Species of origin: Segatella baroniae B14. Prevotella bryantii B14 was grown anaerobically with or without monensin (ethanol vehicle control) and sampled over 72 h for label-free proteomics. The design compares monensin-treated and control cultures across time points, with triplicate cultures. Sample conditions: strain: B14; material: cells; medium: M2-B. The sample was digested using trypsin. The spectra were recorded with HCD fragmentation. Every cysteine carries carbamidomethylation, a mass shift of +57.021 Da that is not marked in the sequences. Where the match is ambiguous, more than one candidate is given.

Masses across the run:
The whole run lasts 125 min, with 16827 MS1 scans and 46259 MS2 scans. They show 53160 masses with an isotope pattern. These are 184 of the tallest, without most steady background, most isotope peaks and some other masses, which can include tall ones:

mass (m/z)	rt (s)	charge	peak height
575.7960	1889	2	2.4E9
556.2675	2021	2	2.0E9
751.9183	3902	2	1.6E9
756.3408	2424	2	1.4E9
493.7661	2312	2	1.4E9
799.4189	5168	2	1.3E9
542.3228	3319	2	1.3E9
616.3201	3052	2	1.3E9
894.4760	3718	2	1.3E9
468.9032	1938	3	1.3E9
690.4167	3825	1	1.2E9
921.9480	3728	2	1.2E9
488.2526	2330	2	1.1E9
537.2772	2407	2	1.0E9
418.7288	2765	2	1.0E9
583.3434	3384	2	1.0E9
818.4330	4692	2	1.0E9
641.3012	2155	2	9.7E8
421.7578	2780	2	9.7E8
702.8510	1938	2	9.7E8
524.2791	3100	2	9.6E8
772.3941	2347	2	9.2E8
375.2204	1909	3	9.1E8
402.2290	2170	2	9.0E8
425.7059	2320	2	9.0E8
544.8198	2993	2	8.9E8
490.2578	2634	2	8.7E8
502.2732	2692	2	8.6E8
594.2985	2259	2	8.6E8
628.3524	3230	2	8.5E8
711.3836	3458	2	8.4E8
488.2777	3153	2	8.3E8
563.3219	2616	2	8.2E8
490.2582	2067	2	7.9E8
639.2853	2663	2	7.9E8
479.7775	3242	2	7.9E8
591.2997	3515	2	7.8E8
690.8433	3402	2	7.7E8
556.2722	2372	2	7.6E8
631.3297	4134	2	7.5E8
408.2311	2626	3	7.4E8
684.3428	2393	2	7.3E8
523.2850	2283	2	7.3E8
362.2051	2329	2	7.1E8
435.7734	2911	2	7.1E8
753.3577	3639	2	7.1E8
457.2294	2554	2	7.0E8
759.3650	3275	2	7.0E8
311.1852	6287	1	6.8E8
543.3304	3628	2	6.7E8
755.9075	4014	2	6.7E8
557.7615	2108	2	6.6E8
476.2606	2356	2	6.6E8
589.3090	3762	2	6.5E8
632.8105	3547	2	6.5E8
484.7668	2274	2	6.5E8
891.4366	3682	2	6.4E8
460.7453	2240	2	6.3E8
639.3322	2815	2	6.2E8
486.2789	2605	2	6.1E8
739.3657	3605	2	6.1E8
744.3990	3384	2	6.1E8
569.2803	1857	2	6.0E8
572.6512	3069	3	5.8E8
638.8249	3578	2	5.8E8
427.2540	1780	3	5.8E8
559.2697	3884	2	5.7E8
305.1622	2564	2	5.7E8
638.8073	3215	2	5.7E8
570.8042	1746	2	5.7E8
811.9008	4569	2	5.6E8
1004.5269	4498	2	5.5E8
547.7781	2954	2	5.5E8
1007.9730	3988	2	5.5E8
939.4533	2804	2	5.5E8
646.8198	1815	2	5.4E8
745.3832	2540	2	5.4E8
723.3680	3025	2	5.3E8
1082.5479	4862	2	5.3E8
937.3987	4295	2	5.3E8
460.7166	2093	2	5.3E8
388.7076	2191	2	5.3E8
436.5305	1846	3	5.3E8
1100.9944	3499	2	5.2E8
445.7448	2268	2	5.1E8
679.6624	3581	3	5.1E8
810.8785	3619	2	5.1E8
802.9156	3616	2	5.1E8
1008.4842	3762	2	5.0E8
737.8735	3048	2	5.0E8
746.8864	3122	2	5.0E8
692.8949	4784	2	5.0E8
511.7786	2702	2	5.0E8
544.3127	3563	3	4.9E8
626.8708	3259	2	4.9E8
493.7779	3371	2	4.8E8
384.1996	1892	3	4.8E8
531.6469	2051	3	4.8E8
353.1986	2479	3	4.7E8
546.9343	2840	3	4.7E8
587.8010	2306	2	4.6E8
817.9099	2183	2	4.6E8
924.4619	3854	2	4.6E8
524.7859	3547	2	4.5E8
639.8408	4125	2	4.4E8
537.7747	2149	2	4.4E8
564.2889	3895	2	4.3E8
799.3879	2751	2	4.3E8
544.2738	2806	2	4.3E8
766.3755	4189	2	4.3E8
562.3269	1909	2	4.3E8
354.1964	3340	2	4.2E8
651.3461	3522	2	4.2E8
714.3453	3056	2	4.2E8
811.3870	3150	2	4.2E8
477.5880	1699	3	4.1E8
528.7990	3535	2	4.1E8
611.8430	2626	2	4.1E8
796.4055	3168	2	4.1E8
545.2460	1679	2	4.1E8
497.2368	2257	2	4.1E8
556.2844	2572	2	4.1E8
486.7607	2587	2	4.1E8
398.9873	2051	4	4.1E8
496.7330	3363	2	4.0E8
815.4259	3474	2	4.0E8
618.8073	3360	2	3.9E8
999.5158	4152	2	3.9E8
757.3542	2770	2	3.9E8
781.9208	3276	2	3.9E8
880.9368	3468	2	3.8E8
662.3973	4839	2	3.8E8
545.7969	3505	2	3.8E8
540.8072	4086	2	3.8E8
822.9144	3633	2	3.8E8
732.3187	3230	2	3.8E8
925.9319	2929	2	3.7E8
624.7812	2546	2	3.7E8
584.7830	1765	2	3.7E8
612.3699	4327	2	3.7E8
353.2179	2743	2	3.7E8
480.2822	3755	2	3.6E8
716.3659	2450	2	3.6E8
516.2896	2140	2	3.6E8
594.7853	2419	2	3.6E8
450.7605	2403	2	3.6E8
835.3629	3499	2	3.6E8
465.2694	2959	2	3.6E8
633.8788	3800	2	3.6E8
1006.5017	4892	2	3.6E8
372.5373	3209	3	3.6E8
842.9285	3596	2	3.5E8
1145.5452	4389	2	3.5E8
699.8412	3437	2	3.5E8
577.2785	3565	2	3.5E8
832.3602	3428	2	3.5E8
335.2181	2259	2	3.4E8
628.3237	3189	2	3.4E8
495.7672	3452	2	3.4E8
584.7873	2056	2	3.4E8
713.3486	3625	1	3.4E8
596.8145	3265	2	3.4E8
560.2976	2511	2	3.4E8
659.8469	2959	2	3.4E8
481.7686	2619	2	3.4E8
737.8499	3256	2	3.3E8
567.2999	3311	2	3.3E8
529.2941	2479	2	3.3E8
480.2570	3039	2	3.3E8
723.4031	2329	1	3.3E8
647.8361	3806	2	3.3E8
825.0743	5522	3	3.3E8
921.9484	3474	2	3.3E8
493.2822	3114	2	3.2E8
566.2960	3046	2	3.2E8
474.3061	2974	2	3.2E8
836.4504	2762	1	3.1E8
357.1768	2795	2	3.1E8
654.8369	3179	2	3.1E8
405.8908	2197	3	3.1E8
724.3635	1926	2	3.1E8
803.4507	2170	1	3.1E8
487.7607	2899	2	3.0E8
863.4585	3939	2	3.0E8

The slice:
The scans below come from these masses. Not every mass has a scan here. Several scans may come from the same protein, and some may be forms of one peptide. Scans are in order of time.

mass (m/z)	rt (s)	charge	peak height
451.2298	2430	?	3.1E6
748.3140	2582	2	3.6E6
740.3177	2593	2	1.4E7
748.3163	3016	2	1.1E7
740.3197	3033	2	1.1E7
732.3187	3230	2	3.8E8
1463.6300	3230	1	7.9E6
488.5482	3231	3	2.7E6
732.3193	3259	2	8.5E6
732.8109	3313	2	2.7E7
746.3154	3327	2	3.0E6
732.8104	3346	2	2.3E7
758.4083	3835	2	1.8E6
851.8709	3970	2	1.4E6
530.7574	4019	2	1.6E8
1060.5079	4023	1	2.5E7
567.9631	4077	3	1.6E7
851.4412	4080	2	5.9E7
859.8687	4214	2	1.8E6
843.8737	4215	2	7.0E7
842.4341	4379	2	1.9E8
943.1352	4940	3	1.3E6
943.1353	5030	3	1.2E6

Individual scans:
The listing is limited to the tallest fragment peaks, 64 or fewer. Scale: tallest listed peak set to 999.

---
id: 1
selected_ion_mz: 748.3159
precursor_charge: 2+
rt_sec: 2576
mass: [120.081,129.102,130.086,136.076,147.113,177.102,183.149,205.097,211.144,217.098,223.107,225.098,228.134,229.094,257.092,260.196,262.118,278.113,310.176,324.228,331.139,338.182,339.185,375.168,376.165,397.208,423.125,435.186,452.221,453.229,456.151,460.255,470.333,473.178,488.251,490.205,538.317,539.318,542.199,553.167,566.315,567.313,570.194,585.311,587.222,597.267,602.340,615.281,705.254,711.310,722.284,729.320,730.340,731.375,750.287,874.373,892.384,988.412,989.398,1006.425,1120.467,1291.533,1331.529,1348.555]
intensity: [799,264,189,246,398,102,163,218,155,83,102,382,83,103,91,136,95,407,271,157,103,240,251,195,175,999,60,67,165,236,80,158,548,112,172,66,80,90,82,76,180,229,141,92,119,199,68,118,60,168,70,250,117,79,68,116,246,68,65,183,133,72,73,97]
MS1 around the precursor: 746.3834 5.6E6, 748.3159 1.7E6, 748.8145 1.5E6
Matched peaks: y1 +K = 147.113 | y2 +Y = 310.176 | y3 +S = 397.208 | y4 +W(+31.99) = 615.281 | y5 +N = 729.320 | y6 +Y = 892.384 | y7 +N = 1006.425 | y8 +N = 1120.467 | y10 +GN = 1291.533 | y11 +G = 1348.555 | b2 +FG = 205.097 | b3 +G = 262.118 | b4 +N = 376.165 | b5 +N = 490.205 | y1-H2O = 129.102 | y1-NH3 = 130.086 | y4-H2O = 597.267 | y5-H2O = 711.310 | y6-H2O = 874.373 | y7-H2O = 988.412 | y7-NH3 = 989.398 | b5-NH3 = 473.178 | b6-NH3 = 587.222 | b7-NH3 = 750.287 | a2 = 177.102 | int NN = 229.094 | int NY = 278.113 | Imm-F = 120.081 | Imm-Y = 136.076
Call: FGGNNNYNW(+31.99)SYK (0.90)
Protein: Outer membrane protein (PBR_0331, D8DXY2, Segatella baroniae)

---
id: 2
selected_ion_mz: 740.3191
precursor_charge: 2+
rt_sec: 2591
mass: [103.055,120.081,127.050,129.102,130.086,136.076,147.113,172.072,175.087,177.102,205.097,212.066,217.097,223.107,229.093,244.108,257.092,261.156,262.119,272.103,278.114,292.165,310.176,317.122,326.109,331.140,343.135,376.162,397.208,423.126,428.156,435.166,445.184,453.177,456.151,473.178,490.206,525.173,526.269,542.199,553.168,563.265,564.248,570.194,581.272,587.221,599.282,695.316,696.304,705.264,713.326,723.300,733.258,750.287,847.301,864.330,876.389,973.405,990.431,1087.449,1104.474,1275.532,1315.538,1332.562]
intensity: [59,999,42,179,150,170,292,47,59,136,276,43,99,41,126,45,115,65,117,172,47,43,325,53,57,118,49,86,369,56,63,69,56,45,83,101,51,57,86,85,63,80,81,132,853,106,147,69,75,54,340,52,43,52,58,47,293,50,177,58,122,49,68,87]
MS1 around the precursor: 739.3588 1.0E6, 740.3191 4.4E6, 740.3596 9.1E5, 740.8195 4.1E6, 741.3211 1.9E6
Against scan 1, the neutral mass is about 15.99 Da lighter. Recurring here: scan 1's b2, b3, b4, b5, y1, y2 and y3. Shifted by that mass: that scan's y4 to 599.282, y5 to 713.326, y6 to 876.389, y7 to 990.431, y8 to 1104.474.
Matched peaks: y1 +K = 147.113 | y2 +Y = 310.176 | y3 +S = 397.208 | y4 +W(+15.99) = 599.282 | y5 +N = 713.326 | y6 +Y = 876.389 | y7 +N = 990.431 | y8 +N = 1104.474 | y10 +GN = 1275.532 | y11 +G = 1332.562 | b2 +FG = 205.097 | b3 +G = 262.119 | b4 +N = 376.162 | b5 +N = 490.206 | y1-H2O = 129.102 | y1-NH3 = 130.086 | y2-H2O = 292.165 | y4-H2O = 581.272 | y5-H2O = 695.316 | y5-NH3 = 696.304 | y7-NH3 = 973.405 | y8-NH3 = 1087.449 | b3-H2O = 244.108 | b5-NH3 = 473.178 | b6-NH3 = 587.221 | b7-NH3 = 750.287 | b8-NH3 = 864.330 | a2 = 177.102 | int GN = 172.072 | int NN = 229.093 | int NY = 278.114 | int NW(+15.99) = 317.122 | int NNN = 343.135 | int W(+15.99)SY-H2O = 435.166 | int W(+15.99)SY = 453.177 | Imm-F = 120.081 | Imm-Y = 136.076
Call: FGGNNNYNW(+15.99)SYK (0.90)
Protein: Outer membrane protein (PBR_0331, D8DXY2, Segatella baroniae)

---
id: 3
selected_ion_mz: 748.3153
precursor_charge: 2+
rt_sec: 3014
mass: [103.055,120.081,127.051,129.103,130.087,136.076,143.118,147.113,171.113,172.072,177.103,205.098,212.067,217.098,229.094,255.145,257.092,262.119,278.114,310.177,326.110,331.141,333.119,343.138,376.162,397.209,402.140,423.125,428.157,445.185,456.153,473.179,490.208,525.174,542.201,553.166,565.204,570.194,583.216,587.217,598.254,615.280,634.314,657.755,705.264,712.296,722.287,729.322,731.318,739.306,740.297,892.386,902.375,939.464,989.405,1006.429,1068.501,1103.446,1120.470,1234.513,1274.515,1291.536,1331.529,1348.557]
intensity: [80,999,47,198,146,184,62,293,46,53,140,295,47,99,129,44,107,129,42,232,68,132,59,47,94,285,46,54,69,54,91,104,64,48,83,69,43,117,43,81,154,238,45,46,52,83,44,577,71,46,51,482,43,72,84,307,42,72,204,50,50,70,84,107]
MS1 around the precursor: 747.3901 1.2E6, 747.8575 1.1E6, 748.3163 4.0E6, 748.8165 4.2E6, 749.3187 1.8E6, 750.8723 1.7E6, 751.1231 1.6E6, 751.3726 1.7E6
Same precursor as scan 1, but 7 min later. The peaks in common include that scan's y3, y4, y5, y6, y7, y8, y10 and y11.
Matched peaks: y1 +K = 147.113 | y2 +Y = 310.177 | y3 +S = 397.209 | y4 +W(+31.99) = 615.280 | y5 +N = 729.322 | y6 +Y = 892.386 | y7 +N = 1006.429 | y8 +N = 1120.470 | y9 +N = 1234.513 | y10 +G = 1291.536 | y11 +G = 1348.557 | b2 +FG = 205.098 | b3 +G = 262.119 | b4 +N = 376.162 | b5 +N = 490.208 | y1-H2O = 129.103 | y1-NH3 = 130.087 | y4-NH3 = 598.254 | y5-NH3 = 712.296 | y7-NH3 = 989.405 | y8-NH3 = 1103.446 | y10-NH3 = 1274.515 | b5-NH3 = 473.179 | b6-NH3 = 587.217 | a2 = 177.103 | precursor-H2O^2 = 739.306 | int GN = 172.072 | int NN = 229.094 | int NY = 278.114 | int NW(+31.99) = 333.119 | int NNN = 343.138 | int YNW(+31.99)S = 583.216 | Imm-F = 120.081 | Imm-Y = 136.076
Call: FGGNNNYNW(+31.99)SYK (0.90)
Protein: Outer membrane protein (PBR_0331, D8DXY2, Segatella baroniae)

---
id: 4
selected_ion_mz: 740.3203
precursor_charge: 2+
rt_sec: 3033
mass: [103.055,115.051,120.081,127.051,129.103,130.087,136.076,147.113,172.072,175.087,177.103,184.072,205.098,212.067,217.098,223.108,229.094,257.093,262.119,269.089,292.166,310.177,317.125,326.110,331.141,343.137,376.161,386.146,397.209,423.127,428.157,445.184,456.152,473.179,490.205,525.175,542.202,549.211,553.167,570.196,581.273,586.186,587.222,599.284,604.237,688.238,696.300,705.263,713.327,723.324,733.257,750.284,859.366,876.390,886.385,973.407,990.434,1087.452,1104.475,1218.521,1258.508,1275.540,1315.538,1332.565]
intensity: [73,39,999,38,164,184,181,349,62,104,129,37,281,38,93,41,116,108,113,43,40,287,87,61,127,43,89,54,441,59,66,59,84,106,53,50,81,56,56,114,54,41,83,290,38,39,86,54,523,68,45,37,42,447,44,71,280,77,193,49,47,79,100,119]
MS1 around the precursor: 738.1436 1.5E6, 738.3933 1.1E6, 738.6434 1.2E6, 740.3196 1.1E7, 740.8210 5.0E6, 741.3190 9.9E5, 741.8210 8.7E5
The same precursor as scan 2, but 7 min later. Recurring here: that scan's y3, y4, y5, y6, y7, y8, y10 and y11.
Matched peaks: y1 +K = 147.113 | y2 +Y = 310.177 | y3 +S = 397.209 | y4 +W(+15.99) = 599.284 | y5 +N = 713.327 | y6 +Y = 876.390 | y7 +N = 990.434 | y8 +N = 1104.475 | y9 +N = 1218.521 | y10 +G = 1275.540 | y11 +G = 1332.565 | b2 +FG = 205.098 | b3 +G = 262.119 | b4 +N = 376.161 | b5 +N = 490.205 | y1-H2O = 129.103 | y1-NH3 = 130.087 | y2-H2O = 292.166 | y4-H2O = 581.273 | y5-NH3 = 696.300 | y6-NH3 = 859.366 | y7-NH3 = 973.407 | y8-NH3 = 1087.452 | y10-NH3 = 1258.508 | b5-NH3 = 473.179 | b6-NH3 = 587.222 | b7-NH3 = 750.284 | a2 = 177.103 | int GG = 115.051 | int GN = 172.072 | int NN = 229.094 | int NW(+15.99) = 317.125 | int NNN = 343.137 | Imm-F = 120.081 | Imm-Y = 136.076
Call: FGGNNNYNW(+15.99)SYK (0.90)
Protein: Outer membrane protein (PBR_0331, D8DXY2, Segatella baroniae)

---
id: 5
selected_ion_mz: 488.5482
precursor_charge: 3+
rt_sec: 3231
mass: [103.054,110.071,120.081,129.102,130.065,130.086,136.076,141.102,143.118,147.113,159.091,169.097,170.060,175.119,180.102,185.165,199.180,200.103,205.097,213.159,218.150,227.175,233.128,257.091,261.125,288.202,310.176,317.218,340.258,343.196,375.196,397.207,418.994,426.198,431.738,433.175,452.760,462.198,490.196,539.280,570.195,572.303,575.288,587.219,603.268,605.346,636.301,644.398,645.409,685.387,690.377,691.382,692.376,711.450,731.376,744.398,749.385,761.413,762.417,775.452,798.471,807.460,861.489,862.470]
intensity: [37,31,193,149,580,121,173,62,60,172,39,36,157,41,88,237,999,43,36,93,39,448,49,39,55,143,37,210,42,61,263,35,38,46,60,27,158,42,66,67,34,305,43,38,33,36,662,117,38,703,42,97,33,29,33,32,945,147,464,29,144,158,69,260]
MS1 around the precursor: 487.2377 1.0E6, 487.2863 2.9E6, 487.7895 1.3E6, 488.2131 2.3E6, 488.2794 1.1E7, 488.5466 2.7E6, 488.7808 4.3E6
Relative to scan 2, the neutral mass is about 16.00 Da lighter. The peaks in common include that scan's b2, y1, y2 and y3.
Matched peaks: y1 +K = 147.113 | y2 +Y = 310.176 | y3 +S = 397.207 | b2 +FG = 205.097 | y1-H2O = 129.102 | y1-NH3 = 130.086 | b6-NH3 = 587.219 | Imm-F = 120.081 | Imm-Y = 136.076 | Imm-W = 159.091
Call: FGGNNNYNWSYK (0.90)
Protein: Outer membrane protein (PBR_0331, D8DXY2, Segatella baroniae)
Likely also present: LLIM(+15.99)GDGLK/2 at m/z 488.28, with b2 = 227.175 | y3 = 317.218 | b3 = 340.258 | y6 = 636.301 | y7 = 749.385 | y8 = 862.470

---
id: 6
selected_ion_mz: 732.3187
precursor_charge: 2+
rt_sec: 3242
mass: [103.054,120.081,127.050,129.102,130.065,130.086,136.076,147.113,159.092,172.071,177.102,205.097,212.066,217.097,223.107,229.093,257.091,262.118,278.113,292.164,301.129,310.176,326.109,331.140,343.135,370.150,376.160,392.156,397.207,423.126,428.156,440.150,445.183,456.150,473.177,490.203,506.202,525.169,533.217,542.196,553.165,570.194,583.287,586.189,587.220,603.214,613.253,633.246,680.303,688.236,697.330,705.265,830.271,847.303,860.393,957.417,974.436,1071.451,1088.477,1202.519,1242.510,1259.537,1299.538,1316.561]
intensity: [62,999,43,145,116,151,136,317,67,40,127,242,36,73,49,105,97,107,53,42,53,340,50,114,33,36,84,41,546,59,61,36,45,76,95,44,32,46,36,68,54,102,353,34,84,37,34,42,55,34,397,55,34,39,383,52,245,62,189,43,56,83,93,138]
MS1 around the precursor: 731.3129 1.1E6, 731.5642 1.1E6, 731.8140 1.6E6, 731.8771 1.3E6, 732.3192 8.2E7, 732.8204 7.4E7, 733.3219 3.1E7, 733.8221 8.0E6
Same neutral mass as scan 5, at another charge and at about the same time. Shared peaks include scan 5's b2, y1, y2 and y3.
Matched peaks: y1 +K = 147.113 | y2 +Y = 310.176 | y3 +S = 397.207 | y4 +W = 583.287 | y5 +N = 697.330 | y6 +Y = 860.393 | y7 +N = 974.436 | y8 +N = 1088.477 | y9 +N = 1202.519 | y10 +G = 1259.537 | y11 +G = 1316.561 | b2 +FG = 205.097 | b3 +G = 262.118 | b4 +N = 376.160 | b5 +N = 490.203 | y1-H2O = 129.102 | y1-NH3 = 130.086 | y2-H2O = 292.164 | y5-NH3 = 680.303 | y8-NH3 = 1071.451 | y10-NH3 = 1242.510 | b5-NH3 = 473.177 | b6-NH3 = 587.220 | a2 = 177.102 | int GN = 172.071 | int NN = 229.093 | int NY = 278.113 | int NW = 301.129 | int NNN = 343.135 | int NNY = 392.156 | int NNNY = 506.202 | Imm-F = 120.081 | Imm-Y = 136.076 | Imm-W = 159.092
Call: FGGNNNYNWSYK (0.99)
Protein: Outer membrane protein (PBR_0331, D8DXY2, Segatella baroniae)

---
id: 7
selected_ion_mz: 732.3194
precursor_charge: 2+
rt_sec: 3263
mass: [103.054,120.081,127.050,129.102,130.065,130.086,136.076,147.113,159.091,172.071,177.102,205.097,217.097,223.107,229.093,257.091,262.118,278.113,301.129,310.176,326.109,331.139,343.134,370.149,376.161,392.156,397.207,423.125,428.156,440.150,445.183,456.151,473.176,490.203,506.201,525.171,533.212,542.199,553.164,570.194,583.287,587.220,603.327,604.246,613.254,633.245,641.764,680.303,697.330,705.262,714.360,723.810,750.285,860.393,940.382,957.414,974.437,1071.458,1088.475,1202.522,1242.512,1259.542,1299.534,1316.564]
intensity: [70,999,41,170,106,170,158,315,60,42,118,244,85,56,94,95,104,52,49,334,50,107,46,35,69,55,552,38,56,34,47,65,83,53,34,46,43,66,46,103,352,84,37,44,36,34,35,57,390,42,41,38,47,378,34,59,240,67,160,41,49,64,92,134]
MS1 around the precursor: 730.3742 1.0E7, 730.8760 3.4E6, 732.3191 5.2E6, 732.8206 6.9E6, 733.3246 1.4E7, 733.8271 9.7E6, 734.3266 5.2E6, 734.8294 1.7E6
The same precursor as scan 6 and at about the same time. Recurring here: scan 6's y4, y5, y6, y7, y8, y9, y10 and y11.
Matched peaks: y1 +K = 147.113 | y2 +Y = 310.176 | y3 +S = 397.207 | y4 +W = 583.287 | y5 +N = 697.330 | y6 +Y = 860.393 | y7 +N = 974.437 | y8 +N = 1088.475 | y9 +N = 1202.522 | y10 +G = 1259.542 | y11 +G = 1316.564 | b2 +FG = 205.097 | b3 +G = 262.118 | b4 +N = 376.161 | b5 +N = 490.203 | b6 +N = 604.246 | y1-H2O = 129.102 | y1-NH3 = 130.086 | y5-NH3 = 680.303 | y7-NH3 = 957.414 | y8-NH3 = 1071.458 | y10-NH3 = 1242.512 | b5-NH3 = 473.176 | b6-NH3 = 587.220 | b7-NH3 = 750.285 | a2 = 177.102 | precursor-NH3^2 = 723.810 | int GN = 172.071 | int NN = 229.093 | int NY = 278.113 | int NW = 301.129 | int NNN = 343.134 | int NNY = 392.156 | int NNNY = 506.201 | Imm-F = 120.081 | Imm-Y = 136.076 | Imm-W = 159.091
Call: FGGNNNYNWSYK (0.99)
Protein: Outer membrane protein (PBR_0331, D8DXY2, Segatella baroniae)

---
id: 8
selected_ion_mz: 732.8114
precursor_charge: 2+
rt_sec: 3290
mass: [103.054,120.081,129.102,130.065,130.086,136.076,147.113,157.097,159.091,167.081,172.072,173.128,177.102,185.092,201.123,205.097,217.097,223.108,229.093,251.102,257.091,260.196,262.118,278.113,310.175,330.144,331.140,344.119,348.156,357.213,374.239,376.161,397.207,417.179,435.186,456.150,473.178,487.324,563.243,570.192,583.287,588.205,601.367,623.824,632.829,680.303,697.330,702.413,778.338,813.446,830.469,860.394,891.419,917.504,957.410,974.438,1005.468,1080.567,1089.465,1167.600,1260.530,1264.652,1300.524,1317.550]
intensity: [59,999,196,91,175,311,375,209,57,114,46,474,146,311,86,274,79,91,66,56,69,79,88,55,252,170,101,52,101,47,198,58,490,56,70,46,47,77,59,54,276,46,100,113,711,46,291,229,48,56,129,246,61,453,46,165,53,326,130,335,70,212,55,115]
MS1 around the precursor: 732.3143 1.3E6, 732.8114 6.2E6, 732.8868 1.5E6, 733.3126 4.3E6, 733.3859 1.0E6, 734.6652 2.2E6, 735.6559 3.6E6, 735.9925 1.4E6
Against scan 7, this peptide measures about 0.98 Da heavier. The peaks in common include that scan's b4, y1, y2, y3, y4, y5, y6 and y7. Shifted by that mass: that scan's y8 to 1089.465, y10 to 1260.530, y11 to 1317.550.
Matched peaks: y1 +K = 147.113 | y2 +Y = 310.175 | y3 +S = 397.207 | y4 +W = 583.287 | y5 +N = 697.330 | y6 +Y = 860.394 | y7 +N = 974.438 | y8 +N(+0.98) = 1089.465 | y10 +GN = 1260.530 | y11 +G = 1317.550 | b2 +FG = 205.097 | b3 +G = 262.118 | b4 +N = 376.161 | y1-H2O = 129.102 | y1-NH3 = 130.086 | y5-NH3 = 680.303 | y7-NH3 = 957.410 | b5-H2O = 473.178 | b6-NH3 = 588.205 | a2 = 177.102 | int GN = 172.072 | int SY-CO = 223.108 | int GGN = 229.093 | int SY = 251.102 | int NY = 278.113 | int NN(+0.98)N = 344.119 | Imm-F = 120.081 | Imm-Y = 136.076 | Imm-W = 159.091
Call: FGGNN(+0.98)NYNWSYK (0.95)
Protein: Outer membrane protein (PBR_0331, D8DXY2, Segatella baroniae)

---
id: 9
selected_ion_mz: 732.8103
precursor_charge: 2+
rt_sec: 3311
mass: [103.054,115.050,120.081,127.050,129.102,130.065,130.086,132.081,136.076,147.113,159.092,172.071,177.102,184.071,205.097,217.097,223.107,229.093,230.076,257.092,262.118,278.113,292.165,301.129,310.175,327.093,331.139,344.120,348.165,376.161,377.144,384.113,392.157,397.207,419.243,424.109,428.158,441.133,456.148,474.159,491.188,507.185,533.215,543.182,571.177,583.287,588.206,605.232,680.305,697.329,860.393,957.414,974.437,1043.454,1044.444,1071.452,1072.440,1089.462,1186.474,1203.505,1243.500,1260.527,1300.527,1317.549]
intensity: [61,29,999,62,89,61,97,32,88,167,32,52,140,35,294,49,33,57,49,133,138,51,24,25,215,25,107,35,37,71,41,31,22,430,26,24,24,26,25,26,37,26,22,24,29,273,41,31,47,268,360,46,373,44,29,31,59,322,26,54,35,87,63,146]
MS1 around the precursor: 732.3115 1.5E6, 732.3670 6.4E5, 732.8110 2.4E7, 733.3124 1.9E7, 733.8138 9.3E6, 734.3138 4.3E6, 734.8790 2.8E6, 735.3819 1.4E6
The same precursor as scan 8 and at about the same time. Recurring here: scan 8's y3, y4, y5, y6, y7, y8, y10 and y11.
Matched peaks: y1 +K = 147.113 | y2 +Y = 310.175 | y3 +S = 397.207 | y4 +W = 583.287 | y5 +N = 697.329 | y6 +Y = 860.393 | y7 +N = 974.437 | y8 +N(+0.98) = 1089.462 | y9 +N = 1203.505 | y10 +G = 1260.527 | y11 +G = 1317.549 | b2 +FG = 205.097 | b3 +G = 262.118 | b4 +N = 376.161 | b5 +N(+0.98) = 491.188 | b6 +N = 605.232 | y1-H2O = 129.102 | y1-NH3 = 130.086 | y2-H2O = 292.165 | y5-NH3 = 680.305 | y7-NH3 = 957.414 | y8-H2O = 1071.452 | y8-NH3 = 1072.440 | y9-NH3 = 1186.474 | y10-NH3 = 1243.500 | b5-NH3 = 474.159 | b6-NH3 = 588.206 | a2 = 177.102 | a4 = 348.165 | int GG = 115.050 | int GN = 172.071 | int GGN = 229.093 | int NN(+0.98) = 230.076 | int NY = 278.113 | int NW = 301.129 | int NN(+0.98)N = 344.120 | int NYN = 392.157 | int NN(+0.98)NY = 507.185 | Imm-F = 120.081 | Imm-Y = 136.076 | Imm-W = 159.092
Call: FGGNN(+0.98)NYNWSYK (0.99)
Protein: Outer membrane protein (PBR_0331, D8DXY2, Segatella baroniae)

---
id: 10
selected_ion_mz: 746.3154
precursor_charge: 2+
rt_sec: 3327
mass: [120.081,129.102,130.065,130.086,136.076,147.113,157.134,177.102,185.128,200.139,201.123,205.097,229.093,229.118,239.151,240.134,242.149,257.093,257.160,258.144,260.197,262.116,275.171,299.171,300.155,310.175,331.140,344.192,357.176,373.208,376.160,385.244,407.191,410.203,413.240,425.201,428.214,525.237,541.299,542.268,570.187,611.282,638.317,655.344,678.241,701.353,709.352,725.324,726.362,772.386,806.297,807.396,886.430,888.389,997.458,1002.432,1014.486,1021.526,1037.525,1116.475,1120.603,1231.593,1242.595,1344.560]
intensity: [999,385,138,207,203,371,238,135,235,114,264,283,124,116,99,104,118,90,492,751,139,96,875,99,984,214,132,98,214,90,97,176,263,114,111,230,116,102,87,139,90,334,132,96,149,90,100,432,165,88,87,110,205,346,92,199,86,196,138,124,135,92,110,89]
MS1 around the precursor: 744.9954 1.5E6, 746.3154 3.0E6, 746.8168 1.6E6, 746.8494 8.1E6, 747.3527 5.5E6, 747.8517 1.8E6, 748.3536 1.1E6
Compared with scan 7, the neutral mass is about 27.99 Da heavier. The peaks in common include scan 7's b2, b3, b4, y1 and y2. Shifted by that mass: scan 7's y3 to 425.201, y4 to 611.282, y5 to 725.324, y6 to 888.389, y7 to 1002.432.
Matched peaks: y1 +K = 147.113 | y2 +Y = 310.175 | y3 +S(+27.99) = 425.201 | y4 +W = 611.282 | y5 +N = 725.324 | y6 +Y = 888.389 | y7 +N = 1002.432 | y8 +N = 1116.475 | y11 +GGN = 1344.560 | b2 +FG = 205.097 | b3 +G = 262.116 | b4 +N = 376.160 | y1-H2O = 129.102 | y1-NH3 = 130.086 | y3-H2O = 407.191 | a2 = 177.102 | int GGN = 229.093 | Imm-F = 120.081 | Imm-Y = 136.076
Call: FGGNNNYNWS(+27.99)YK (0.90)
Protein: Outer membrane protein (PBR_0331, D8DXY2, Segatella baroniae)

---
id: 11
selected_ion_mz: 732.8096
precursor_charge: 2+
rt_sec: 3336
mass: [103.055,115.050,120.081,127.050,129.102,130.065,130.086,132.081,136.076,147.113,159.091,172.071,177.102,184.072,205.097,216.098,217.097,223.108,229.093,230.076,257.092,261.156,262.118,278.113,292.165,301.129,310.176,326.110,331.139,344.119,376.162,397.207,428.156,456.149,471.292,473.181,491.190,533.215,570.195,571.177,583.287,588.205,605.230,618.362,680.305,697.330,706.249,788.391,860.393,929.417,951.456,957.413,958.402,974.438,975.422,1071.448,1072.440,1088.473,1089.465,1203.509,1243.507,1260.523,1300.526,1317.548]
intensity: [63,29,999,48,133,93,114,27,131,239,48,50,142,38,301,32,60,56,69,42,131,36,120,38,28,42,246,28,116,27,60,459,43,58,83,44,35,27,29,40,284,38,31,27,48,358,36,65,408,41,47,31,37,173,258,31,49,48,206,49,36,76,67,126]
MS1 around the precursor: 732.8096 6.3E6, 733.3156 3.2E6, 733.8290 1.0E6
The same precursor as scan 9 and at about the same time. The peaks in common include that scan's y4, y5, y6, y7, y8, y9, y10 and y11.
Matched peaks: y1 +K = 147.113 | y2 +Y = 310.176 | y3 +S = 397.207 | y4 +W = 583.287 | y5 +N = 697.330 | y6 +Y = 860.393 | y7 +N = 974.438 | y8 +N(+0.98) = 1089.465 | y9 +N = 1203.509 | y10 +G = 1260.523 | y11 +G = 1317.548 | b2 +FG = 205.097 | b3 +G = 262.118 | b4 +N = 376.162 | b5 +N(+0.98) = 491.190 | b6 +N = 605.230 | y1-H2O = 129.102 | y1-NH3 = 130.086 | y2-H2O = 292.165 | y5-NH3 = 680.305 | y7-NH3 = 957.413 | y8-H2O = 1071.448 | y8-NH3 = 1072.440 | y10-NH3 = 1243.507 | b5-H2O = 473.181 | b6-NH3 = 588.205 | a2 = 177.102 | int GG = 115.050 | int GN = 172.071 | int GGN = 229.093 | int NN(+0.98) = 230.076 | int NY = 278.113 | int NW = 301.129 | int NN(+0.98)N = 344.119 | Imm-F = 120.081 | Imm-Y = 136.076 | Imm-W = 159.091
Call: FGGNN(+0.98)NYNWSYK (0.50); or FGGNNN(+0.98)YNWSYK (0.45)
Protein: Outer membrane protein (PBR_0331, D8DXY2, Segatella baroniae)

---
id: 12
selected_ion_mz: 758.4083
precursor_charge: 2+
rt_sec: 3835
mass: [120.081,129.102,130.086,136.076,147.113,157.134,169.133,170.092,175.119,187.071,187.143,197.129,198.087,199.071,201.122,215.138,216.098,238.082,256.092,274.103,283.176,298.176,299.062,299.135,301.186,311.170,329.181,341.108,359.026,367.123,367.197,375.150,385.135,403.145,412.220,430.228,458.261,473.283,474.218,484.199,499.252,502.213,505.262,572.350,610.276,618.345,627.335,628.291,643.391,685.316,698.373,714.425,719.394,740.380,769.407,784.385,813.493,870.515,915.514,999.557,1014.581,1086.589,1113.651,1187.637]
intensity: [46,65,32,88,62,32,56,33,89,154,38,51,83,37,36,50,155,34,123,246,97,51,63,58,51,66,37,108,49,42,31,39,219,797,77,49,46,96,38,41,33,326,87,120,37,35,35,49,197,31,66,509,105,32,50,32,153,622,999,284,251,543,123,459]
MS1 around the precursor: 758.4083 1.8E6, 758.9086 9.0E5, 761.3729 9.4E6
Matched peaks: y1 +R = 175.119 | y4 +NAL = 473.283 | y5 +V = 572.350 | y6 +A = 643.391 | y7 +A = 714.425 | y8 +V = 813.493 | y9 +G = 870.515 | y10 +E = 999.557 | y11 +S = 1086.589 | y12 +T = 1187.637 | b3 +GGT = 216.098 | b4 +L = 329.181 | b5 +T = 430.228 | b3-H2O = 198.087 | b4-H2O = 311.170 | b5-H2O = 412.220 | b6-H2O = 499.252 | b7-H2O = 628.291 | b8-H2O = 685.316 | b9-H2O = 784.385 | a4 = 301.186 | int EG = 187.071 | int TL-CO = 187.143 | int TL-H2O = 197.129 | int TL = 215.138 | int SEG-H2O = 256.092 | int SEG = 274.103 | int TSEG = 375.150
Call: GGTLTSEGVAAVNALR (0.99)
Protein: Outer membrane protein (PBR_0331, D8DXY2, Segatella baroniae)

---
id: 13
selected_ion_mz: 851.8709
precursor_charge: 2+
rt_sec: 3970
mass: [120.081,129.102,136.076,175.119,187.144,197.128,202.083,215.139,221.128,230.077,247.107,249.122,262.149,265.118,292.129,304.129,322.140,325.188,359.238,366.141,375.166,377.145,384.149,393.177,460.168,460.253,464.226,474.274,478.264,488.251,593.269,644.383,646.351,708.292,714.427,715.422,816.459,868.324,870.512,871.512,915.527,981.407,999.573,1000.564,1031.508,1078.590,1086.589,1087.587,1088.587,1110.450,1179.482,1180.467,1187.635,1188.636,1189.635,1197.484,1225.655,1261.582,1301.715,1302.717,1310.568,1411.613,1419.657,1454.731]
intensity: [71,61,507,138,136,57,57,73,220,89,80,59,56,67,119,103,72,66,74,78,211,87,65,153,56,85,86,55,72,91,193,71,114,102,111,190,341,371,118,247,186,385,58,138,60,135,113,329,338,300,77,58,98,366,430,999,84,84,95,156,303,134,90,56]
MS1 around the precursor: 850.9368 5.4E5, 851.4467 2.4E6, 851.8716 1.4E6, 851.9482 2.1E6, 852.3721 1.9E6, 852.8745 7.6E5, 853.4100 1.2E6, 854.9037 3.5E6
Matched peaks: y1 +R = 175.119 | y2 +S = 262.149 | y3 +W(+15.99) = 464.226 | y4 +E = 593.269 | y5 +D = 708.292 | y6 +C = 868.324 | y7 +L = 981.407 | y8 +E = 1110.450 | y9 +S = 1197.484 | y10 +L = 1310.568 | y11 +T = 1411.613 | b3 +AGY = 292.129 | b4 +T = 393.177 | y9-H2O = 1179.482 | y9-NH3 = 1180.467 | b4-H2O = 375.166 | b5-H2O = 488.251 | int TL-CO = 187.144 | int TL-H2O = 197.128 | int TL = 215.139 | int YT-H2O = 247.107 | int YT = 265.118 | int GYT-H2O = 304.129 | int GYT = 322.140 | Imm-Y = 136.076
Call: AGYTLSELCDEW(+15.99)SR (0.90)
Protein: Outer membrane protein (PBR_0331, D8DXY2, Segatella baroniae)

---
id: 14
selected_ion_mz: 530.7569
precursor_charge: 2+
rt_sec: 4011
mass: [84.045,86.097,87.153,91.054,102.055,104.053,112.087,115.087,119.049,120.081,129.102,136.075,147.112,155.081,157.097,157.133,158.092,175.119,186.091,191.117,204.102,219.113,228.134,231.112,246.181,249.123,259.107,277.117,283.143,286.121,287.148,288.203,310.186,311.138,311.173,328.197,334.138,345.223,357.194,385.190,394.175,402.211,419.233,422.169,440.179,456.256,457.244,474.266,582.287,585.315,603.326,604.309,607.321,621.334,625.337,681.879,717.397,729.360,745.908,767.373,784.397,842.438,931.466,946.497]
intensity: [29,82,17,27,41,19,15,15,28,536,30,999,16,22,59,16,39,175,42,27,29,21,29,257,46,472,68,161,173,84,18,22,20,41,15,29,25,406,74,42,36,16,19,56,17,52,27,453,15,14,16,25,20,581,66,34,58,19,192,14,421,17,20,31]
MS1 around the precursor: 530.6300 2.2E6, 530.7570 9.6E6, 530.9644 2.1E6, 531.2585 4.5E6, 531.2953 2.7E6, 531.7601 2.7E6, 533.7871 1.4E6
Matched peaks: y1 +R = 175.119 | y2 +L = 288.203 | y3 +G = 345.223 | y4 +E = 474.266 | y5 +F = 621.334 | y5^2 = 311.173 | y6 +Y = 784.397 | y7 +F = 931.466 | b2 +EF = 277.117 | b3 +Y = 440.179 | y1-NH3 = 158.092 | y3-NH3 = 328.197 | y4-H2O = 456.256 | y4-NH3 = 457.244 | y5-H2O = 603.326 | y5-NH3 = 604.309 | y6-NH3 = 767.373 | b2-H2O = 259.107 | b3-H2O = 422.169 | a1 = 102.055 | a2 = 249.123 | int FY-CO = 283.143 | int FY = 311.138 | int FEG = 334.138 | Imm-E-H2O = 84.045 | Imm-L/I = 86.097 | Imm-R-NH3 = 112.087 | Imm-F = 120.081 | Imm-Y = 136.075
Call: EFYFEGLR (0.99)
Protein: Outer membrane protein (PBR_0331, D8DXY2, Segatella baroniae)

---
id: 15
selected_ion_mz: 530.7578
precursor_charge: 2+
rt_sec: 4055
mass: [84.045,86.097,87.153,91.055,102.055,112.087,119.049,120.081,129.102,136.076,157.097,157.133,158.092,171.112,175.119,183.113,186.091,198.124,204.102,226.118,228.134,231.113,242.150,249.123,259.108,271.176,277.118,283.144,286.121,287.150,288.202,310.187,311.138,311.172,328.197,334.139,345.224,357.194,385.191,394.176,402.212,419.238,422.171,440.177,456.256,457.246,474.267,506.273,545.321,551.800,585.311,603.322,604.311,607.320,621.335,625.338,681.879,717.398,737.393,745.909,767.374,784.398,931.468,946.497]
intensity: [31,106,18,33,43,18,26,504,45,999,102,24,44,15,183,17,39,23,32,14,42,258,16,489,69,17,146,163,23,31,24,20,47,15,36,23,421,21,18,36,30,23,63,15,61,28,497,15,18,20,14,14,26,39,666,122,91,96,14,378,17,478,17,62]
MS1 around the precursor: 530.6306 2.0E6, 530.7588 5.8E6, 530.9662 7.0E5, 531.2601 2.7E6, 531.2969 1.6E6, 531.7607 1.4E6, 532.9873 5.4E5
The same precursor as scan 14. Shared peaks include that scan's y1, y2, y3, y4, y5, y5^2, y6 and y7.
Matched peaks: y1 +R = 175.119 | y2 +L = 288.202 | y3 +G = 345.224 | y4 +E = 474.267 | y5 +F = 621.335 | y5^2 = 311.172 | y6 +Y = 784.398 | y7 +F = 931.468 | b2 +EF = 277.118 | b3 +Y = 440.177 | y1-NH3 = 158.092 | y2-NH3 = 271.176 | y3-NH3 = 328.197 | y4-H2O = 456.256 | y5-H2O = 603.322 | y5-NH3 = 604.311 | y6-NH3 = 767.374 | b2-H2O = 259.108 | b3-H2O = 422.171 | a1 = 102.055 | a2 = 249.123 | int GL = 171.112 | int FY-CO = 283.144 | int FY = 311.138 | int FEG = 334.139 | Imm-E-H2O = 84.045 | Imm-L/I = 86.097 | Imm-R-NH3 = 112.087 | Imm-F = 120.081 | Imm-Y = 136.076
Call: EFYFEGLR (0.99)
Protein: Outer membrane protein (PBR_0331, D8DXY2, Segatella baroniae)
Likely also present: VGAIFRPIETSPFR/3 at m/z 530.63, with b2 = 157.097 | b3 = 228.134 | y3 = 419.238 | y4 = 506.273 | y5 = 607.320 | y8 = 946.497

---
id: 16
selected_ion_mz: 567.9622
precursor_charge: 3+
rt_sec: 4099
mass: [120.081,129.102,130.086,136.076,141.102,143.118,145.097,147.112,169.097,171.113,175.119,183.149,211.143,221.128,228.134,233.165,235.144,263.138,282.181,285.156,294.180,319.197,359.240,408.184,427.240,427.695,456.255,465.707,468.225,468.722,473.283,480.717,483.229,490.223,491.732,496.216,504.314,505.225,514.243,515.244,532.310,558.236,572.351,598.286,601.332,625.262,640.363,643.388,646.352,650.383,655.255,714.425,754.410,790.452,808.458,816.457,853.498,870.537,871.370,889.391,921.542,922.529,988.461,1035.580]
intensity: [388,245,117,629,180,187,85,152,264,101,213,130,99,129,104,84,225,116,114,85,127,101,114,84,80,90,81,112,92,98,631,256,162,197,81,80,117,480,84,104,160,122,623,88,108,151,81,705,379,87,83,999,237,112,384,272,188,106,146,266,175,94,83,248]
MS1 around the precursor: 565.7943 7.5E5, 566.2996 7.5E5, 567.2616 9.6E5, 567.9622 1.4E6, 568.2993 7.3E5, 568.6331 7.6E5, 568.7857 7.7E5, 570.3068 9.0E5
Against scan 12, this peptide measures about 186.06 Da heavier. The peaks in common include that scan's y1, y4, y5, y6 and y7. Shifted by that mass: that scan's b4 to 515.244 (b6 here).
Matched peaks: y1 +R = 175.119 | y3 +AL = 359.240 | y4 +N = 473.283 | y5 +V = 572.351 | y6 +A = 643.388 | y7 +A = 714.425 | b6 = 515.244 | b10 = 889.391 | b11 +V = 988.461 | y4-NH3 = 456.255 | b7-H2O = 598.286 | int GVA = 228.134 | int AVN = 285.156
Call: AN(+0.98)GGTLTSEGVAAVNALR (0.85)
Protein: Outer membrane protein (PBR_0331, D8DXY2, Segatella baroniae)

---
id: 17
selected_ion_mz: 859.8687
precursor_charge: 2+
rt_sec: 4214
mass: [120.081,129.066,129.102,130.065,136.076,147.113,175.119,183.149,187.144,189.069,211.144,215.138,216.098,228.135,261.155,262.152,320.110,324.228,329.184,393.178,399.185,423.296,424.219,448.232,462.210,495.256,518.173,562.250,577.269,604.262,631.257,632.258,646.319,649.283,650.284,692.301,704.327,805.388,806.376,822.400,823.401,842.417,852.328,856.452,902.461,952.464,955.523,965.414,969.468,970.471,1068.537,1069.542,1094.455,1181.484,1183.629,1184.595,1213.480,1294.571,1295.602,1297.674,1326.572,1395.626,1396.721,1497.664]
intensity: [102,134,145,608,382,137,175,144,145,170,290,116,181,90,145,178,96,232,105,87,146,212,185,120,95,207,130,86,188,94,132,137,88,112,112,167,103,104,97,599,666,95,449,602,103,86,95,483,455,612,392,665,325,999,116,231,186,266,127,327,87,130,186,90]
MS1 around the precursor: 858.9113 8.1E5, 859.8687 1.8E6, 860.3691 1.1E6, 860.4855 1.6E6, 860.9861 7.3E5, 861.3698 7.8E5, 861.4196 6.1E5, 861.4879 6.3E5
Matched peaks: -
Call: no peptide assigned

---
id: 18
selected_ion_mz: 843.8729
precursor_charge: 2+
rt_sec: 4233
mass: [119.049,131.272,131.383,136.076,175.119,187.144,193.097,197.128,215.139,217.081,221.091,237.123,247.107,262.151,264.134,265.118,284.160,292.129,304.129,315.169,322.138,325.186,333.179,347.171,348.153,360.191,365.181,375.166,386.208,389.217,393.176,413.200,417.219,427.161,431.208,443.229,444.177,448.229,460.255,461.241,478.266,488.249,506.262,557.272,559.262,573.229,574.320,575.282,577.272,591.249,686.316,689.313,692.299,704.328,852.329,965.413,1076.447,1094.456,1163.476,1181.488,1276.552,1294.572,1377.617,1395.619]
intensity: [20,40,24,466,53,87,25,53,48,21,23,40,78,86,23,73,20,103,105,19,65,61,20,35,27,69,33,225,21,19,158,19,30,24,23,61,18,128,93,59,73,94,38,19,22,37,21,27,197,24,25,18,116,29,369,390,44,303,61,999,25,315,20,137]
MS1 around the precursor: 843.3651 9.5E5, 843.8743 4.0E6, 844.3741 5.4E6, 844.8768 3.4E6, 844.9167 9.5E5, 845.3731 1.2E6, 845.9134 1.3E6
Against scan 13, the neutral mass is about 16.00 Da lighter. Recurring here: scan 13's b3, b4, y1 and y2. Shifted by that mass: that scan's y3 to 448.229, y4 to 577.272, y5 to 692.299, y6 to 852.329, y7 to 965.413.
Matched peaks: y1 +R = 175.119 | y2 +S = 262.151 | y3 +W = 448.229 | y4 +E = 577.272 | y5 +D = 692.299 | y6 +C = 852.329 | y7 +L = 965.413 | y8 +E = 1094.456 | y9 +S = 1181.488 | y9^2 = 591.249 | y10 +L = 1294.572 | y11 +T = 1395.619 | b3 +AGY = 292.129 | b4 +T = 393.176 | b5 +L = 506.262 | y3-NH3 = 431.208 | y4-H2O = 559.262 | y8-H2O = 1076.447 | y9-H2O = 1163.476 | y10-H2O = 1276.552 | y11-H2O = 1377.617 | y11-H2O^2 = 689.313 | b4-H2O = 375.166 | b5-H2O = 488.249 | b6-H2O = 575.282 | b7-H2O = 704.328 | a3 = 264.134 | a4 = 365.181 | a5 = 478.266 | int TL-CO = 187.144 | int GY-CO = 193.097 | int TL-H2O = 197.128 | int TL = 215.139 | int SE = 217.081 | int GY = 221.091 | int YT-CO = 237.123 | int YT-H2O = 247.107 | int YT = 265.118 | int GYT-H2O = 304.129 | int GYT = 322.138 | Imm-Y = 136.076
Call: AGYTLSELCDEWSR (0.99)
Protein: Outer membrane protein (PBR_0331, D8DXY2, Segatella baroniae)

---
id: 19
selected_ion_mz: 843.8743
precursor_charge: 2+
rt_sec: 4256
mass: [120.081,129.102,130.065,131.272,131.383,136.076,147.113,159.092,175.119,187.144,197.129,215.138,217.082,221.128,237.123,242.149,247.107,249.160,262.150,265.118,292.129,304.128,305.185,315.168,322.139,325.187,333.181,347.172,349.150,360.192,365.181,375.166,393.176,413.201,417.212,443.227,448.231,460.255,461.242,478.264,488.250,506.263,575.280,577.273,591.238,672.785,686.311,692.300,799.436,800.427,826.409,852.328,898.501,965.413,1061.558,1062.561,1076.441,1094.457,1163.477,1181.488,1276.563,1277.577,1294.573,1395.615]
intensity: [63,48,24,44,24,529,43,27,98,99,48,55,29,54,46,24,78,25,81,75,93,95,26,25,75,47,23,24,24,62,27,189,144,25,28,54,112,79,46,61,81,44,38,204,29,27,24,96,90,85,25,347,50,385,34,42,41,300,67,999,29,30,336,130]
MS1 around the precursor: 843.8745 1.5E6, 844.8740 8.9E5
Same precursor as scan 18 and at about the same time. Recurring here: scan 18's y4, y5, y6, y7, y8, y9, y10 and y11.
Matched peaks: y1 +R = 175.119 | y2 +S = 262.150 | y3 +W = 448.231 | y4 +E = 577.273 | y5 +D = 692.300 | y6 +C = 852.328 | y7 +L = 965.413 | y8 +E = 1094.457 | y9 +S = 1181.488 | y10 +L = 1294.573 | y11 +T = 1395.615 | b3 +AGY = 292.129 | b4 +T = 393.176 | b5 +L = 506.263 | y8-H2O = 1076.441 | y9-H2O = 1163.477 | y10-H2O = 1276.563 | b4-H2O = 375.166 | b5-H2O = 488.250 | b6-H2O = 575.280 | a4 = 365.181 | a5 = 478.264 | int TL-CO = 187.144 | int TL-H2O = 197.129 | int TL = 215.138 | int SE = 217.082 | int YT-CO = 237.123 | int YT-H2O = 247.107 | int YT = 265.118 | int GYT-H2O = 304.128 | int GYT = 322.139 | Imm-Y = 136.076 | Imm-W = 159.092 | y10-H2O 13C = 1277.577
Call: AGYTLSELCDEWSR (0.99)
Protein: Outer membrane protein (PBR_0331, D8DXY2, Segatella baroniae)

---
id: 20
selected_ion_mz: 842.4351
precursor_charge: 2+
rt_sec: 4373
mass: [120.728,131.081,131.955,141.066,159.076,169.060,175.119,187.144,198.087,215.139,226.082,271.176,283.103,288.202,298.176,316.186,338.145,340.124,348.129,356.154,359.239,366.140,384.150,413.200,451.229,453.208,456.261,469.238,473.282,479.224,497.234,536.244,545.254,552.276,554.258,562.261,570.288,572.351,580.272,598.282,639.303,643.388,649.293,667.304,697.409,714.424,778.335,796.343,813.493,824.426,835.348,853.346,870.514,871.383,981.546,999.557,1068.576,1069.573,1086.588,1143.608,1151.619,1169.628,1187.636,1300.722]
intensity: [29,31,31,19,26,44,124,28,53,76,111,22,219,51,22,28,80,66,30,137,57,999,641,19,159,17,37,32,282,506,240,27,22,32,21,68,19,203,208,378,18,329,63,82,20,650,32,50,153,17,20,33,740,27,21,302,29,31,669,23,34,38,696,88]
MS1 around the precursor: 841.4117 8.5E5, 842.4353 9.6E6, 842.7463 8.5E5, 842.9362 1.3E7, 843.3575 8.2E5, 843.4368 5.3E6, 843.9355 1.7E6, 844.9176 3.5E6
Relative to scan 16, the neutral mass is about 18.01 Da lighter. Recurring here: scan 16's y1, y3, y4, y5, y6 and y7. Shifted by that mass: that scan's b6 to 497.234, b10 to 871.383.
Matched peaks: y1 +R = 175.119 | y2 +L = 288.202 | y3 +A = 359.239 | y4 +N = 473.282 | y5 +V = 572.351 | y6 +A = 643.388 | y7 +A = 714.424 | y8 +V = 813.493 | y9 +G = 870.514 | y10 +E = 999.557 | y11 +S = 1086.588 | y12 +T = 1187.636 | y13 +L = 1300.722 | b2 +AN(-17.03) = 169.060 | b3 +G = 226.082 | b4 +G = 283.103 | b5 +T = 384.150 | b6 +L = 497.234 | b7 +T = 598.282 | b10 +SEG = 871.383 | y2-NH3 = 271.176 | y10-H2O = 981.546 | y11-H2O = 1068.576 | y12-H2O = 1169.628 | b5-H2O = 366.140 | b6-H2O = 479.224 | b7-H2O = 580.272 | b8-H2O = 667.304 | b9-H2O = 796.343 | a2 = 141.066 | a3 = 198.087 | a5 = 356.154 | a6 = 469.238 | a7 = 570.288 | int GT-CO = 131.081 | int GT = 159.076 | int TL-CO = 187.144 | int TL = 215.139 | int TLT-H2O = 298.176 | int TLT = 316.186 | y11-H2O 13C = 1069.573
Call: AN(-17.03)GGTLTSEGVAAVNALR (0.75)
Protein: Outer membrane protein (PBR_0331, D8DXY2, Segatella baroniae), if the peptide is right

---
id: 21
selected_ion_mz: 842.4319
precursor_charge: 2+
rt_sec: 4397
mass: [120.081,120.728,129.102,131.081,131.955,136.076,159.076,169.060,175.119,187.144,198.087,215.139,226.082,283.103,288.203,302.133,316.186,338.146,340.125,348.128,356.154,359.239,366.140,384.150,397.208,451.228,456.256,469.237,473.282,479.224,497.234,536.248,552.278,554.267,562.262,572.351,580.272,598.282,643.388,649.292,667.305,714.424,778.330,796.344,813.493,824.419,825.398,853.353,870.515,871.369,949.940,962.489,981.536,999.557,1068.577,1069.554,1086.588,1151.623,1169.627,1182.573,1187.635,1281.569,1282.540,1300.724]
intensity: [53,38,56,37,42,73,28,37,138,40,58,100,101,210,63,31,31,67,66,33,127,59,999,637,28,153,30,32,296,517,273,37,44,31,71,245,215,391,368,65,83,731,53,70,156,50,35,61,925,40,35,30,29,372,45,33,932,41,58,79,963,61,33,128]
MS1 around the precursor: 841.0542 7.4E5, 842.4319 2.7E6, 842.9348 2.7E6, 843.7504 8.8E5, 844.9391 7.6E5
Against scan 16, the neutral mass is about 18.02 Da lighter. The peaks in common include that scan's y1, y3, y4, y5, y6 and y7. Moved by the same mass: that scan's b6 to 497.234, b10 to 871.369.
Matched peaks: y1 +R = 175.119 | y2 +L = 288.203 | y3 +A = 359.239 | y4 +N = 473.282 | y5 +V = 572.351 | y6 +A = 643.388 | y7 +A = 714.424 | y8 +V = 813.493 | y9 +G = 870.515 | y10 +E = 999.557 | y11 +S = 1086.588 | y12 +T = 1187.635 | y13 +L = 1300.724 | b2 +AN(-17.03) = 169.060 | b3 +G = 226.082 | b4 +G = 283.103 | b5 +T = 384.150 | b6 +L = 497.234 | b7 +T = 598.282 | b10 +SEG = 871.369 | y4-NH3 = 456.256 | y11-H2O = 1068.577 | y11-NH3 = 1069.554 | y12-H2O = 1169.627 | b5-H2O = 366.140 | b6-H2O = 479.224 | b7-H2O = 580.272 | b8-H2O = 667.305 | b9-H2O = 796.344 | a3 = 198.087 | a5 = 356.154 | a6 = 469.237 | int GT-CO = 131.081 | int GT = 159.076 | int TL-CO = 187.144 | int TL = 215.139 | int TLT = 316.186
Call: AN(-17.03)GGTLTSEGVAAVNALR (0.70)
Protein: Outer membrane protein (PBR_0331, D8DXY2, Segatella baroniae), if the peptide is right

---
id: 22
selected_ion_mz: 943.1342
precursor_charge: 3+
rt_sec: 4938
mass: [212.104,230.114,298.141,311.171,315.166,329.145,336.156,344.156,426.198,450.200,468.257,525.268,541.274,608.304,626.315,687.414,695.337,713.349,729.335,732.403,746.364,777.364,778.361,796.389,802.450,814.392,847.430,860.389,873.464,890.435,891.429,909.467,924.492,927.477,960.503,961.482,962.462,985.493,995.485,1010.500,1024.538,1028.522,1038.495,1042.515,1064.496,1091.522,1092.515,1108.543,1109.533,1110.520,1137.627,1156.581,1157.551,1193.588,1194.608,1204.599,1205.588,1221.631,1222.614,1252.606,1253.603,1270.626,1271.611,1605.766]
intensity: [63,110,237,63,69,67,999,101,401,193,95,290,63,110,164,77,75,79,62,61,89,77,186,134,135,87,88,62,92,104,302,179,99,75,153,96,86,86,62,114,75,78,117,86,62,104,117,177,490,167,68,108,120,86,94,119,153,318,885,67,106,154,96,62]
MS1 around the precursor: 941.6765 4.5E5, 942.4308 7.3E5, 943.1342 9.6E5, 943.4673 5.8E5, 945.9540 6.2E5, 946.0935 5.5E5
Matched peaks: y3 +PGY = 336.156 | y4 +N = 450.200 | y15 = 1605.766 | b8 = 891.429 | b9 +F = 1038.495 | b10 +A = 1109.533 | b11 +I = 1222.614 | y9-H2O = 962.462 | y10-NH3 = 1064.496 | b10-H2O = 1091.522 | b10-NH3 = 1092.515 | b11-H2O = 1204.599 | b11-NH3 = 1205.588 | a9 = 1010.500 | int PAE = 298.141 | int ADK = 315.166 | int AEQ = 329.145 | int TQN = 344.156 | int PAEQ = 426.198 | int PAEQV = 525.268 | int PAEQVT = 626.315
Call: N(+0.98)FSADKNIFAIPAEQVTSTITQNPGY (0.45); or NFSADKN(+0.98)IFAIPAEQVTSTITQNPGY (0.10)
Protein: Outer membrane protein (PBR_0331, D8DXY2, Segatella baroniae), if the peptide is right

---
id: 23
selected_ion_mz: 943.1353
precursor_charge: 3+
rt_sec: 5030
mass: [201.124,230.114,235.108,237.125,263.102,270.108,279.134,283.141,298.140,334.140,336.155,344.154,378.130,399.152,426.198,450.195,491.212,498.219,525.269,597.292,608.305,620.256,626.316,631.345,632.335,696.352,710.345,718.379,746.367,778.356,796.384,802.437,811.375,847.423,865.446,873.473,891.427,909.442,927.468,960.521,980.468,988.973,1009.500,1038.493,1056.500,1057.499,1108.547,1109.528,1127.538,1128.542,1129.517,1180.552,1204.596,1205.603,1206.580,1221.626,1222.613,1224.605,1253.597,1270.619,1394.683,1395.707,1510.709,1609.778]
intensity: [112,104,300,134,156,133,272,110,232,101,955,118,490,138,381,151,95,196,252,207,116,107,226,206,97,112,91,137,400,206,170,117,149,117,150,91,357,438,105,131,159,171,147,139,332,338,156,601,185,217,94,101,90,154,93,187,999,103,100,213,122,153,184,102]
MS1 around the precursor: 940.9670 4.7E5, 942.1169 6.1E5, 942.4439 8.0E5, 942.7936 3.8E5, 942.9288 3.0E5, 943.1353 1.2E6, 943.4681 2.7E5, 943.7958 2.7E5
Matched peaks: y3 +PGY = 336.155 | y4 +N = 450.195 | y9 = 980.468 | b2 +N(+0.98)F = 263.102 | b8 = 891.427 | b9 +F = 1038.493 | b10 +A = 1109.528 | b11 +I = 1222.613 | b11-H2O = 1204.596 | b19-H2O^2 = 1009.500 | a2 = 235.108 | int PAE = 298.140 | int PAEQ = 426.198 | int PAEQV = 525.269 | int PAEQVT = 626.316
Call: N(+0.98)FSADKNIFAIPAEQVTSTITQNPGY (0.85)
Protein: Outer membrane protein (PBR_0331, D8DXY2, Segatella baroniae)

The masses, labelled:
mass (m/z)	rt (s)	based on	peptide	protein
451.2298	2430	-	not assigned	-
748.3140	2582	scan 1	FGGNNNYNW(+31.99)SYK	Outer membrane protein (D8DXY2)
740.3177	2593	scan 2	FGGNNNYNW(+15.99)SYK	Outer membrane protein (D8DXY2)
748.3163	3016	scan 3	FGGNNNYNW(+31.99)SYK	Outer membrane protein (D8DXY2)
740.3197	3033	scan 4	FGGNNNYNW(+15.99)SYK	Outer membrane protein (D8DXY2)
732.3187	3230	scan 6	FGGNNNYNWSYK	Outer membrane protein (D8DXY2)
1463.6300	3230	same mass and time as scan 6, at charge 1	FGGNNNYNWSYK	Outer membrane protein (D8DXY2)
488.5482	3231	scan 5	FGGNNNYNWSYK	Outer membrane protein (D8DXY2)
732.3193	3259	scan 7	FGGNNNYNWSYK	Outer membrane protein (D8DXY2)
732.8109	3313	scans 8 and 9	FGGNN(+0.98)NYNWSYK	Outer membrane protein (D8DXY2)
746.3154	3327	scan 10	FGGNNNYNWS(+27.99)YK	Outer membrane protein (D8DXY2)
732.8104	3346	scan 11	FGGNN(+0.98)NYNWSYK (site uncertain)	Outer membrane protein (D8DXY2)
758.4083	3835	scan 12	GGTLTSEGVAAVNALR	Outer membrane protein (D8DXY2)
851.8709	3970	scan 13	AGYTLSELCDEW(+15.99)SR	Outer membrane protein (D8DXY2)
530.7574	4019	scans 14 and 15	EFYFEGLR	Outer membrane protein (D8DXY2)
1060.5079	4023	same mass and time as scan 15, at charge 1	EFYFEGLR	Outer membrane protein (D8DXY2)
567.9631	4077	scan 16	AN(+0.98)GGTLTSEGVAAVNALR	Outer membrane protein (D8DXY2)
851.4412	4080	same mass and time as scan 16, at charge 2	AN(+0.98)GGTLTSEGVAAVNALR	Outer membrane protein (D8DXY2)
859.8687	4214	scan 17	not assigned	-
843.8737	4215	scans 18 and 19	AGYTLSELCDEWSR	Outer membrane protein (D8DXY2)
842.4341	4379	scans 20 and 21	AN(-17.03)GGTLTSEGVAAVNALR (uncertain)	Outer membrane protein (D8DXY2), if the peptide is right
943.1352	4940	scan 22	N(+0.98)FSADKNIFAIPAEQVTSTITQNPGY (only a guess)	Outer membrane protein (D8DXY2), if the peptide is right
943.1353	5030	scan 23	N(+0.98)FSADKNIFAIPAEQVTSTITQNPGY	Outer membrane protein (D8DXY2)

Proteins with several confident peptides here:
- Scans 1, 2, 3, 4, 5, 6, 7, 8, 9, 10, 11, 12, 13, 14, 15, 16, 18, 19 and 23: 6 peptides of Outer membrane protein (PBR_0331, D8DXY2, Segatella baroniae). These scans cover residues 436-453, 462-483, 493-504 and 512-537 of its 537 residues. Scans 20, 21 and 22 may belong here too.